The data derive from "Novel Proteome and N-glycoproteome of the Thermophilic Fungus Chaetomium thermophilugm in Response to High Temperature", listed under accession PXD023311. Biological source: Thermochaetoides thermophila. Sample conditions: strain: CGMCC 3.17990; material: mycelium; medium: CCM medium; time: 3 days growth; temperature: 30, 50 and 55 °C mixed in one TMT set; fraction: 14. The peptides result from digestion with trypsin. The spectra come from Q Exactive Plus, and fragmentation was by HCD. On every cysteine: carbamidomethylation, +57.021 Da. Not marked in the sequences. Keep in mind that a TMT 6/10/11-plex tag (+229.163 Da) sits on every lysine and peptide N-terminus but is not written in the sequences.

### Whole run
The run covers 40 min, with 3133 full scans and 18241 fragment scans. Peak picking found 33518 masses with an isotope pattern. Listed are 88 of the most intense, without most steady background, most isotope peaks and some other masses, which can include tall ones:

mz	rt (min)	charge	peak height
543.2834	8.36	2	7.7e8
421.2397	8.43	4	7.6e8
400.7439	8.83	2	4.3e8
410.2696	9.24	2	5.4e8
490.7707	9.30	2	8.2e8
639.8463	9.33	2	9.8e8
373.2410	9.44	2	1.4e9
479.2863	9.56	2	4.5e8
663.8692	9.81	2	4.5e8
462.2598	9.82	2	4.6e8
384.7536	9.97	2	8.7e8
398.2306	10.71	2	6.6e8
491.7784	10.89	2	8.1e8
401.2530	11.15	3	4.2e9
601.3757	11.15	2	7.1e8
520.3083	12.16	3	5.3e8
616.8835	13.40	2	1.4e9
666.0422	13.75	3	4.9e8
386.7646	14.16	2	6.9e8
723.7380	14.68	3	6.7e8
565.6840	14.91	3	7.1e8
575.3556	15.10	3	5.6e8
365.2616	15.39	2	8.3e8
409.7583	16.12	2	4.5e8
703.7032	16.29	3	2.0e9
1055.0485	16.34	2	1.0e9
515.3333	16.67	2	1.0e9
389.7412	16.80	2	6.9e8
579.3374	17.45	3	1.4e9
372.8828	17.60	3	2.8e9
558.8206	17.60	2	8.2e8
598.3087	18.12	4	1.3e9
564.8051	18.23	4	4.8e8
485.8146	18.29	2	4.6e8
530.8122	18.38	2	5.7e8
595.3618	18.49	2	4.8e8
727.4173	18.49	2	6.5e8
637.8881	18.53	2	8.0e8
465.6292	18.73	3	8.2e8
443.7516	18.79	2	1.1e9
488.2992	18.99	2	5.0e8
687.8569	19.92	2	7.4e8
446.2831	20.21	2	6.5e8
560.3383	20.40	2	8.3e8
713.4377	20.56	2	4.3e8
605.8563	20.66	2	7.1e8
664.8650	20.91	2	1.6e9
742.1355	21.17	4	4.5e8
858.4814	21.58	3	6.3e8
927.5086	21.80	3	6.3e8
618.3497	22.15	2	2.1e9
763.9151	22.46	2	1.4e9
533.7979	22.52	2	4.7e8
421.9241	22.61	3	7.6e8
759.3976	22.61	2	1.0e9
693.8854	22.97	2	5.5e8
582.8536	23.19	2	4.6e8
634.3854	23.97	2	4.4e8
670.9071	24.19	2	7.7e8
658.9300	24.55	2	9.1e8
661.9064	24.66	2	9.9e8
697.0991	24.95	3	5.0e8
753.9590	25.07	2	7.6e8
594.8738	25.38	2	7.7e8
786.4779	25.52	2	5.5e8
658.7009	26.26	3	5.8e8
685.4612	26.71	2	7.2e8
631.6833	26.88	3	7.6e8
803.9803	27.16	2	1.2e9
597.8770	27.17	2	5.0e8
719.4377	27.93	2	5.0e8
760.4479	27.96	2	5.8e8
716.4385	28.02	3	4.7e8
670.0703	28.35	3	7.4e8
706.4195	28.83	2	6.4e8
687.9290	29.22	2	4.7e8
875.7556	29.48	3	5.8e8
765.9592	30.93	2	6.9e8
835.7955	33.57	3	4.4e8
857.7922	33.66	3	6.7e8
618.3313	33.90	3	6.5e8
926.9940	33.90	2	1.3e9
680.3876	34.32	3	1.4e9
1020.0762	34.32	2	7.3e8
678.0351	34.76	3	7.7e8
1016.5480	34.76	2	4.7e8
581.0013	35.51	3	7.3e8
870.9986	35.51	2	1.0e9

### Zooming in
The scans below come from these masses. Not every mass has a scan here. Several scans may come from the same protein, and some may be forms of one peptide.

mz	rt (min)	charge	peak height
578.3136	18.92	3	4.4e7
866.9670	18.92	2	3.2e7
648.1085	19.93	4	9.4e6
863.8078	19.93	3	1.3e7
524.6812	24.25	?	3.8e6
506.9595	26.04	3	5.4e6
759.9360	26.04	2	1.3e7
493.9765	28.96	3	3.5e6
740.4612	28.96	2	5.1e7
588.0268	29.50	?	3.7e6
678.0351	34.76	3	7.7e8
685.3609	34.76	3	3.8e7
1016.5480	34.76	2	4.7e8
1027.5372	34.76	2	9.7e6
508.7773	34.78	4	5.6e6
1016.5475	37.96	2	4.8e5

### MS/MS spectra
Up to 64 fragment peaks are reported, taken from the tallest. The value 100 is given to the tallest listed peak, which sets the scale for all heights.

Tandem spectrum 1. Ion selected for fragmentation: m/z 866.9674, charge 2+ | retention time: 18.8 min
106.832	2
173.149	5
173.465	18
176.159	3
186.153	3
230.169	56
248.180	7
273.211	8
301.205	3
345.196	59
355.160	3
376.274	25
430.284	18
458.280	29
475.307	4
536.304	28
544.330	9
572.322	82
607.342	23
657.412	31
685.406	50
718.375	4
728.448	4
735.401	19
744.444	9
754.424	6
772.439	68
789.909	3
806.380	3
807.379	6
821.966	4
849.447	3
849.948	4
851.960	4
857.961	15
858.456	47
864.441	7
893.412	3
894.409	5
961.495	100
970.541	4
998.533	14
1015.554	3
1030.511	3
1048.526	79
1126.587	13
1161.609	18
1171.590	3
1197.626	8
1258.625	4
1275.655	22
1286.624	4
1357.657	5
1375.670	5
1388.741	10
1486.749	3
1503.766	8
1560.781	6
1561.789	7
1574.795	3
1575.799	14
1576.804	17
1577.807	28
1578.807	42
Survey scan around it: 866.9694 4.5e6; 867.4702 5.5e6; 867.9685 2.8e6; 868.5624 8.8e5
Fragment annotation: 961.495: y6, 572.322: b3, 1048.526: y7, 772.439: b5, 345.196: b1, 230.169: tag ion, 685.406: b4, 858.456: p-NH3^2, 657.412: a4, 458.280: b2, 536.304: y2, 376.274: y1, 607.342: y3, 1275.655: y9, 735.401: y4, 1161.609: y8, 430.284: a2, 857.961: p-H2O^2, 998.533: b7, 1126.587: b8, 1388.741: y10, 744.444: a5, 544.330: a3, 1197.626: b9, 864.441: y5, 754.424: b5-H2O, 1357.657: b10, 718.375: y4-NH3, 970.541: a7, 1258.625: y9-NH3, 355.160: int PEQ, 1030.511: y7-H2O
Peptide call: DINISPEQACK
Est. probability: 99%

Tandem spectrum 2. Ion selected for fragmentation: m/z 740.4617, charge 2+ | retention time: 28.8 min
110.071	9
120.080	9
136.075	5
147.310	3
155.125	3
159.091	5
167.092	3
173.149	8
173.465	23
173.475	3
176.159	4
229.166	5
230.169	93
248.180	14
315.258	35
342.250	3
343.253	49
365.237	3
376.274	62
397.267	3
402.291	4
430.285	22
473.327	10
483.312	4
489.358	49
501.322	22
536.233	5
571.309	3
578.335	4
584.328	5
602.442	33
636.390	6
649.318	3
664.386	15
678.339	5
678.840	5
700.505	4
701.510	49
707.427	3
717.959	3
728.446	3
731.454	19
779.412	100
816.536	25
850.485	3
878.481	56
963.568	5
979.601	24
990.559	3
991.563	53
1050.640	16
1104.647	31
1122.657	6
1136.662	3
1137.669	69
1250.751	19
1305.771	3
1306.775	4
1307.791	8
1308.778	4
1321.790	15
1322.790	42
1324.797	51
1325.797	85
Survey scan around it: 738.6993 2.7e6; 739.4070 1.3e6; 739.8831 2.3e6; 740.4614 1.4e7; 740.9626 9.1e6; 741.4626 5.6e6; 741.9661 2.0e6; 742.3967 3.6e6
Fragment annotation: 779.412: b5, 230.169: tag ion, 1137.669: y8, 376.274: y1, 878.481: b6, 991.563: b7, 343.253: b1, 701.510: y4, 489.358: y2, 315.258: a1, 602.442: y3, 1104.647: b8, 816.536: y5, 979.601: y6, 430.285: b2, 501.322: b3, 731.454: p-H2O^2, 1050.640: y7, 664.386: b4, 473.327: a3, 636.390: a4, 136.075: imm Y, 963.568: a7, 402.291: a2, 483.312: b3-H2O, 850.485: a6
Peptide call: ISAYDVILK
Est. probability: 99%

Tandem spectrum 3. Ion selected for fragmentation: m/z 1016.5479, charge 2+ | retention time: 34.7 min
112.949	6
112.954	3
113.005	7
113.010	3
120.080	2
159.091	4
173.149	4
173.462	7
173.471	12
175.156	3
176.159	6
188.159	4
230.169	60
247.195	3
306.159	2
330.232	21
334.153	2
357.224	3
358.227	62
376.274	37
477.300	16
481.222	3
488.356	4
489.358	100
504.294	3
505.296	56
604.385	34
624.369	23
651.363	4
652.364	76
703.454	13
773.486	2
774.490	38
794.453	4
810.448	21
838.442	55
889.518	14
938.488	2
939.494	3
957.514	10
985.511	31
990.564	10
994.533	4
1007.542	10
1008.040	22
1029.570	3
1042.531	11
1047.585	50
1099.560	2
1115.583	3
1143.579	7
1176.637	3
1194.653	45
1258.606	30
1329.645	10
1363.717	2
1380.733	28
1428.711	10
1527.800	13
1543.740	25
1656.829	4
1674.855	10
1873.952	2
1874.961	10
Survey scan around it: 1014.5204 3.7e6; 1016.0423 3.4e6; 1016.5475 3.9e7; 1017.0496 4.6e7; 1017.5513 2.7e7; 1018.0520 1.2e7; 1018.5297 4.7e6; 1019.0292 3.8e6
Fragment annotation: 489.358: y2, 652.364: b3, 358.227: b1, 230.169: tag ion, 505.296: b2, 838.442: b4, 1047.585: y8, 1194.653: y9, 774.490: y5, 376.274: y1, 604.385: y3, 985.511: b5, 1258.606: b8, 1380.733: y10, 1543.740: b11, 624.369: a3, 1008.040: p-NH3^2, 330.232: a1, 810.448: a4, 477.300: a2, 889.518: y6, 703.454: y4, 1527.800: y11, 1042.531: b6, 1007.542: p-H2O^2, 957.514: a5, 1329.645: b9, 990.564: y7, 1674.855: y12, 1428.711: b10, 1143.579: b7, 159.091: imm W, 1656.829: b12, 481.222: int FFW, 1115.583: a7, 1176.637: y9-H2O, 1029.570: y8-H2O, 334.153: int FW, 306.159: int FW-CO, 120.080: imm F, 1363.717: y10-NH3
Peptide call: QFFWFGTDAVDLK
Est. probability: 99%

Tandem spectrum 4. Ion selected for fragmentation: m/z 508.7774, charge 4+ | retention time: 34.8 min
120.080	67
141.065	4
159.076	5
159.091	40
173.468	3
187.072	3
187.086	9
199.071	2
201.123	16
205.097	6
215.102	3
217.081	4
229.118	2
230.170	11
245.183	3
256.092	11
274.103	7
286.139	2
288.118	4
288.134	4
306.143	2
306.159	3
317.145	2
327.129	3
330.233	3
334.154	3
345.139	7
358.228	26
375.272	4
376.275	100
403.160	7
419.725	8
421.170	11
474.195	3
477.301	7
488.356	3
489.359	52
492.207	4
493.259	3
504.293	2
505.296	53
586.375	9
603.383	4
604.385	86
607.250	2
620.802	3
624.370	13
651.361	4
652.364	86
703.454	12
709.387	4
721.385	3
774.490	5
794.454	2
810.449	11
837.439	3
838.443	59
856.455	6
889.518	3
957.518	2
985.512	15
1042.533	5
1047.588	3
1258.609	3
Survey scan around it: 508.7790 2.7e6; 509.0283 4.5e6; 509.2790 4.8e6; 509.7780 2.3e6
The same neutral mass as scan 3, at another charge and at about the same time. The peaks in common include scan 3's b8, y1, y2, y3, y4, y5, y6 and y8.
Fragment annotation: 376.275: y1, 652.364: b3, 604.385: y3, 120.080: imm F, 838.443: b4, 505.296: b2, 489.359: y2, 159.091: imm W, 358.228: b1, 201.123: int DL-CO, 985.512: b5, 624.370: a3, 703.454: y4, 810.449: a4, 230.170: tag ion, 256.092: int GTD-H2O, 421.170: int FGTD, 586.375: y3-H2O, 345.139: int GTDA, 477.301: a2, 274.103: int GTD, 205.097: int FG, 1042.533: b6, 774.490: y5, 159.076: int GT, 288.134: int FGT-H2O, 141.065: int GT-H2O, 217.081: int TD, 288.118: int TDA, 889.518: y6, 306.159: int FW-CO, 245.183: y2^2, 1258.609: b8, 334.154: int FW, 187.072: int DA, 1047.588: y8, 330.233: a1, 215.102: int VD, 286.139: int DAV, 199.071: int TD-H2O, 306.143: int FGT, 229.118: int DL, 957.518: a5
Peptide call: QFFWFGTDAVDLK
Est. probability: 99%

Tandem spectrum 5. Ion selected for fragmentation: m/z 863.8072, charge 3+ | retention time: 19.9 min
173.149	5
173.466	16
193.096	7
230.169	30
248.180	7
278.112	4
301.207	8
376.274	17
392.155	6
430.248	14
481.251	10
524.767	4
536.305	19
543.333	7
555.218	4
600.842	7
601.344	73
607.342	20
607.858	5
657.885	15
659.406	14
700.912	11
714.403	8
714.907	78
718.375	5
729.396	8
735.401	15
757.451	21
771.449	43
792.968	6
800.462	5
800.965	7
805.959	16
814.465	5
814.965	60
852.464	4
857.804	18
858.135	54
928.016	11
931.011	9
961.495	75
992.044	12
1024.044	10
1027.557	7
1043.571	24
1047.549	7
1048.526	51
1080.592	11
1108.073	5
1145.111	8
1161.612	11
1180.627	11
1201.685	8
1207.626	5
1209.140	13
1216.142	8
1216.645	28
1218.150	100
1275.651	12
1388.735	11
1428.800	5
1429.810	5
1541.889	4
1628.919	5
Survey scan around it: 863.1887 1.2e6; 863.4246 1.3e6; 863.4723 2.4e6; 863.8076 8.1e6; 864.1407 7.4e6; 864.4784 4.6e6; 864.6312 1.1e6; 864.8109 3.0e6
Relative to scan 1, the neutral mass is about 856.48 Da heavier. Shared peaks include that scan's y2, y3, y4, y6, y7, y8, y9 and y10. Shifted by that mass: scan 1's b1 to 1201.685 (b7 here), b3 to 1428.800 (b9 here), b4 to 1541.889 (b10 here), b5 to 1628.919 (b11 here).
Fragment annotation: 714.907: b9^2, 961.495: y6, 601.344: b7^2, 814.965: b11^2, 858.135: p-NH3^3, 1048.526: y7, 771.449: b10^2, 230.169: tag ion, 607.342: y3, 536.305: y2, 857.804: p-H2O^3, 376.274: y1, 805.959: b11-H2O^2, 657.885: b8^2, 735.401: y4, 430.248: b2, 992.044: b14^2, 1275.651: y9, 1161.612: y8, 928.016: b13^2, 1080.592: y15^2, 1388.735: y10, 1024.044: y14^2, 481.251: y6^2, 931.011: y12^2, 1201.685: b7, 301.207: b1, 729.396: b5, 1145.111: y16^2, 1027.557: b15^2, 543.333: b3, 1429.810: b9 13C, 718.375: y4-NH3, 1428.800: b9, 1628.919: b11, 1541.889: b10, 524.767: y7^2
Peptide call: AELGEKDINISPEQACK
Est. probability: 99%

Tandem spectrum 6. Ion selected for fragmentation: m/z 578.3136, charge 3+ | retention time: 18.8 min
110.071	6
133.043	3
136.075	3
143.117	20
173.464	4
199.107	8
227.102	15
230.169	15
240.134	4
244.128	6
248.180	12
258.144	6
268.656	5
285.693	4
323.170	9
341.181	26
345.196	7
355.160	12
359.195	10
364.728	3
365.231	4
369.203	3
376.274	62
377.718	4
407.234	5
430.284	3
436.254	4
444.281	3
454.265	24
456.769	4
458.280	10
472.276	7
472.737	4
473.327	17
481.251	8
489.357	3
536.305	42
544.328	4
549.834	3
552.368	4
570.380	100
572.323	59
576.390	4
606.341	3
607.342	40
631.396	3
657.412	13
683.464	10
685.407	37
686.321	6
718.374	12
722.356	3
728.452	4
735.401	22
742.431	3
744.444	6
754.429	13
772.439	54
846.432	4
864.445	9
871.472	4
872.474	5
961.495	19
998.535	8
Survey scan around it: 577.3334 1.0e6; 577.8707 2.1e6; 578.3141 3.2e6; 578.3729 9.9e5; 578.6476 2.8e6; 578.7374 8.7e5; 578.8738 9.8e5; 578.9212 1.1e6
Same neutral mass as scan 1, in a different charge state and at about the same time. The peaks in common include scan 1's b5, b7, y1, y2, y3, y4, y5 and y6.
Fragment annotation: 376.274: y1, 572.323: b3, 772.439: b5, 536.305: y2, 607.342: y3, 685.407: b4, 735.401: y4, 961.495: y6, 230.169: tag ion, 227.102: int PE, 657.412: a4, 754.429: b5-H2O, 355.160: int PEQ, 718.374: y4-NH3, 458.280: b2, 864.445: y5, 199.107: int PE-CO, 481.251: y6^2, 998.535: b7, 345.196: b1, 744.444: a5, 268.656: y2^2, 472.737: y6-NH3^2, 846.432: y5-H2O, 544.328: a3, 133.043: imm C(cam), 430.284: a2
Peptide call: DINISPEQACK
Est. probability: 99%

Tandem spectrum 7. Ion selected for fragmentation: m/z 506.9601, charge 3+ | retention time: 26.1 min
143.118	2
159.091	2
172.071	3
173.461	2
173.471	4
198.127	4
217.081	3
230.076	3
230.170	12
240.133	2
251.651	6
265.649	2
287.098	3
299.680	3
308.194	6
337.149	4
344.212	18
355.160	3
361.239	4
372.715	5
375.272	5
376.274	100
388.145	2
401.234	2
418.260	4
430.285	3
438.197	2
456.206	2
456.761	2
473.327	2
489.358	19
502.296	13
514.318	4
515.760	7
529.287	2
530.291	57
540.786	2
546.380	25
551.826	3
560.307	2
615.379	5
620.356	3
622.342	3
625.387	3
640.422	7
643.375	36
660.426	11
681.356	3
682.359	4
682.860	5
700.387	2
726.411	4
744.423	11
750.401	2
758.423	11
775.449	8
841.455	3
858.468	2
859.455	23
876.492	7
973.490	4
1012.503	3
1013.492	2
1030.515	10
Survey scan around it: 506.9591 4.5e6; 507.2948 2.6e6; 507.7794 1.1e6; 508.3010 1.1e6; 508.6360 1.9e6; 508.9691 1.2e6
Fragment annotation: 376.274: y1, 530.291: b2, 643.375: b3, 546.380: y3, 859.455: b5, 489.358: y2, 344.212: b1, 502.296: a2, 230.170: tag ion, 744.423: b4, 758.423: y5-NH3, 660.426: y4, 1030.515: b7, 775.449: y5, 876.492: y6, 615.379: a3, 973.490: b6, 726.411: b4-H2O, 217.081: int TD, 287.098: int DNG, 1012.503: b7-H2O, 172.071: int NG, 230.076: int DN, 1013.492: b7-NH3, 388.145: int TDNG, 159.091: imm W
Peptide call: NWLTDNGLK
Est. probability: 99%

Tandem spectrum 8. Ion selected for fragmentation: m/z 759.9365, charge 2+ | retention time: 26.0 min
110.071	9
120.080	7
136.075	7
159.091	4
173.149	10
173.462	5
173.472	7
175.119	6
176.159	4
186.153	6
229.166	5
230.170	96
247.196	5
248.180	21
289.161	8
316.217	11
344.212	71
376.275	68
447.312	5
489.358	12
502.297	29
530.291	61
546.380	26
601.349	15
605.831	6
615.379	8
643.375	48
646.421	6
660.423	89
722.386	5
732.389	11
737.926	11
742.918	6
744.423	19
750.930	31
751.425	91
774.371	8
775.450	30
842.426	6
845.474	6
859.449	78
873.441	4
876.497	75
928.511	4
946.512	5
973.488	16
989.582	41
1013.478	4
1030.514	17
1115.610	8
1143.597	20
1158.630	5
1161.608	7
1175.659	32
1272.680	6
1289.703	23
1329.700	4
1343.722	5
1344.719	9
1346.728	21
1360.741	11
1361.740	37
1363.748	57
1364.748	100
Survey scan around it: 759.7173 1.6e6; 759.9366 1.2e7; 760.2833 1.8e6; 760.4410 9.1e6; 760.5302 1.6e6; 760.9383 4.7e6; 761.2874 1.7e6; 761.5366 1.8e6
The same neutral mass as scan 7, at another charge and at about the same time. Recurring here: that scan's b6, b7, y1, y2, y3, y4, y5 and y6.
Fragment annotation: 230.170: tag ion, 751.425: p-NH3^2, 660.423: y4, 859.449: b5, 876.497: y6, 344.212: b1, 376.275: y1, 530.291: b2, 643.375: b3, 989.582: y7, 1175.659: y8, 750.930: p-H2O^2, 775.450: y5, 502.297: a2, 546.380: y3, 1143.597: b8, 744.423: b4, 1030.514: b7, 973.488: b6, 489.358: y2, 316.217: a1, 615.379: a3, 842.426: b5-NH3, 1158.630: y8-NH3, 1013.478: b7-NH3, 159.091: imm W
Peptide call: NWLTDNGLK
Est. probability: 99%

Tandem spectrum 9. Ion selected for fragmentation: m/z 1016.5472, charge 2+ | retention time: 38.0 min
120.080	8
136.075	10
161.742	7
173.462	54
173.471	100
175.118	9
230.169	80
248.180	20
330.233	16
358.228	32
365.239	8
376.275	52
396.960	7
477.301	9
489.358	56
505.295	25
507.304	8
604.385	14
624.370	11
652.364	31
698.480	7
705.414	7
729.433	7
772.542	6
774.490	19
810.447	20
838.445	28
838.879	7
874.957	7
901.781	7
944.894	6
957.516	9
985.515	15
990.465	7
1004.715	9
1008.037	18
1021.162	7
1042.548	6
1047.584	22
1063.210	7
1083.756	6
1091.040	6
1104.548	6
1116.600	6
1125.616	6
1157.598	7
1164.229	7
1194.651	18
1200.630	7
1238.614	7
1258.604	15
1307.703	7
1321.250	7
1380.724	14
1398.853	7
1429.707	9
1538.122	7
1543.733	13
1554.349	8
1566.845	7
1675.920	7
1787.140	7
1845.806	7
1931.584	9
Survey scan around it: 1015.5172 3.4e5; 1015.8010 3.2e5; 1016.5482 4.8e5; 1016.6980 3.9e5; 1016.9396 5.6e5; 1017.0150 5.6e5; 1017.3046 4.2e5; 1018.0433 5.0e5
The same neutral mass as scan 4, in a different charge state, but 3 min later. The peaks in common include that scan's b4, b5, b8, y1, y2, y3, y5 and y8.
Fragment annotation: 230.169: tag ion, 489.358: y2, 376.275: y1, 358.228: b1, 652.364: b3, 838.445: b4, 505.295: b2, 1047.584: y8, 810.447: a4, 774.490: y5, 1194.651: y9, 1008.037: p-NH3^2, 330.233: a1, 985.515: b5, 1258.604: b8, 1380.724: y10, 604.385: y3, 1543.733: b11, 624.370: a3, 477.301: a2, 957.516: a5, 120.080: imm F
Peptide call: QFFWFGTDAVDLK
Est. probability: 99%

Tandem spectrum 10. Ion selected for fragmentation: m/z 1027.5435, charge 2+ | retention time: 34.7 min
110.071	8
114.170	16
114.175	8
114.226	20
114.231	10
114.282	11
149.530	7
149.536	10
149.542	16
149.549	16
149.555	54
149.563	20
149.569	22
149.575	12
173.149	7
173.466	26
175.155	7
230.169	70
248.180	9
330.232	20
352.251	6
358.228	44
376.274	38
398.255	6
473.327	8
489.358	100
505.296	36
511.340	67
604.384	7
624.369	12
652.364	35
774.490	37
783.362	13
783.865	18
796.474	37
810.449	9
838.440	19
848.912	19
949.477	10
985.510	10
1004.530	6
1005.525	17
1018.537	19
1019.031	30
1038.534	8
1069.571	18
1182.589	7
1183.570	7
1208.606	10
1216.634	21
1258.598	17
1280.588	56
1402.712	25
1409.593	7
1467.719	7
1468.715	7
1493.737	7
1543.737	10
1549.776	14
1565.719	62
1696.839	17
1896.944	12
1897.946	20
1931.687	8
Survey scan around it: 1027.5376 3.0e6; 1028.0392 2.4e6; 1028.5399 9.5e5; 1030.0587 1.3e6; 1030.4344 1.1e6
Against scan 3, the neutral mass is about 21.99 Da heavier. The peaks in common include that scan's b2, b3, b4, b5, y1, y2, y3 and y5. Shifted by that mass: that scan's b8 to 1280.588, b11 to 1565.719, y8 to 1069.571, y9 to 1216.634, y10 to 1402.712.
Fragment annotation: 489.358: y2, 230.169: tag ion, 1565.719: b11, 1280.588: b8, 358.228: b1, 376.274: y1, 774.490: y5, 505.296: b2, 652.364: b3, 1019.031: p-NH3^2, 1402.712: y10, 1216.634: y9, 330.232: a1, 1018.537: p-H2O^2, 838.440: b4, 1069.571: y8, 1696.839: y12, 1549.776: y11, 624.369: a3, 985.510: b5, 810.449: a4, 604.384: y3
Peptide call: QFFWFGTDAVDLK and a sodium ion in place of a proton (+21.982 Da), position not fixed by the fragments
Est. probability: 90%

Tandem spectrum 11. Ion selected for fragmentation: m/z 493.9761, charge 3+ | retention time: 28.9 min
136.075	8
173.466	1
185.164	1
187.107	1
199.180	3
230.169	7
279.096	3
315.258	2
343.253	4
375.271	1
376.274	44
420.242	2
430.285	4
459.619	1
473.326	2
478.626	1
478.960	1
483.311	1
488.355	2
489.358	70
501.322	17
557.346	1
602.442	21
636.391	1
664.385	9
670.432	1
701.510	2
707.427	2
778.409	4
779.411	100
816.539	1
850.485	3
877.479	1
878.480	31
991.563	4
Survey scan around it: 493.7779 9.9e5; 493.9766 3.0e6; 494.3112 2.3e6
The same neutral mass as scan 2, at another charge and at about the same time. Shared peaks include that scan's b5, b6, b7, y1, y2, y3, y4 and y5.
Fragment annotation: 779.411: b5, 489.358: y2, 376.274: y1, 878.480: b6, 602.442: y3, 501.322: b3, 664.385: b4, 136.075: imm Y, 230.169: tag ion, 343.253: b1, 430.285: b2, 991.563: b7, 850.485: a6, 279.096: int YD, 315.258: a1, 701.510: y4, 473.326: a3, 483.311: b3-H2O, 636.391: a4, 816.539: y5
Peptide call: ISAYDVILK
Est. probability: 99%

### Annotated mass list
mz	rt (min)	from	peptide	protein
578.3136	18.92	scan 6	DINISPEQACK	Phosphoribosylaminoimidazole-succinocarboxamide synthase (G0SEP7)
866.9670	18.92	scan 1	DINISPEQACK	Phosphoribosylaminoimidazole-succinocarboxamide synthase (G0SEP7)
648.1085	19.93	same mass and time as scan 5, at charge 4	AELGEKDINISPEQACK	Phosphoribosylaminoimidazole-succinocarboxamide synthase (G0SEP7)
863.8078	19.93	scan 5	AELGEKDINISPEQACK	Phosphoribosylaminoimidazole-succinocarboxamide synthase (G0SEP7)
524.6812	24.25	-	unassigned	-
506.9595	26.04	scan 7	NWLTDNGLK	Phosphoribosylaminoimidazole-succinocarboxamide synthase (G0SEP7)
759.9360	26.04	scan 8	NWLTDNGLK	Phosphoribosylaminoimidazole-succinocarboxamide synthase (G0SEP7)
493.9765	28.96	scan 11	ISAYDVILK	Phosphoribosylaminoimidazole-succinocarboxamide synthase (G0SEP7)
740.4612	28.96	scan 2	ISAYDVILK	Phosphoribosylaminoimidazole-succinocarboxamide synthase (G0SEP7)
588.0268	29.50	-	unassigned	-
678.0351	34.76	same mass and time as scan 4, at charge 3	QFFWFGTDAVDLK	Meiotic expression up-regulated protein 6 PH domain-containing protein (G0SHV9)
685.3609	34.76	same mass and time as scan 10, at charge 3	QFFWFGTDAVDLK + a sodium ion in place of a proton (+21.982 Da) (site open)	Meiotic expression up-regulated protein 6 PH domain-containing protein (G0SHV9)
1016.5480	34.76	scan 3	QFFWFGTDAVDLK	Meiotic expression up-regulated protein 6 PH domain-containing protein (G0SHV9)
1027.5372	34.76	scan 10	QFFWFGTDAVDLK with a sodium ion in place of a proton (+21.982 Da); the site is not settled	Meiotic expression up-regulated protein 6 PH domain-containing protein (G0SHV9)
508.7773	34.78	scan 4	QFFWFGTDAVDLK	Meiotic expression up-regulated protein 6 PH domain-containing protein (G0SHV9)
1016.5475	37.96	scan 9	QFFWFGTDAVDLK	Meiotic expression up-regulated protein 6 PH domain-containing protein (G0SHV9)

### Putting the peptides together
- Scans 1, 2, 5, 6, 7, 8 and 11: 4 peptides of Phosphoribosylaminoimidazole-succinocarboxamide synthase (CTHT_0064510, G0SEP7, Chaetomium thermophilum). These scans cover residues 33-41, 154-170 and 254-262 of its 302 residues.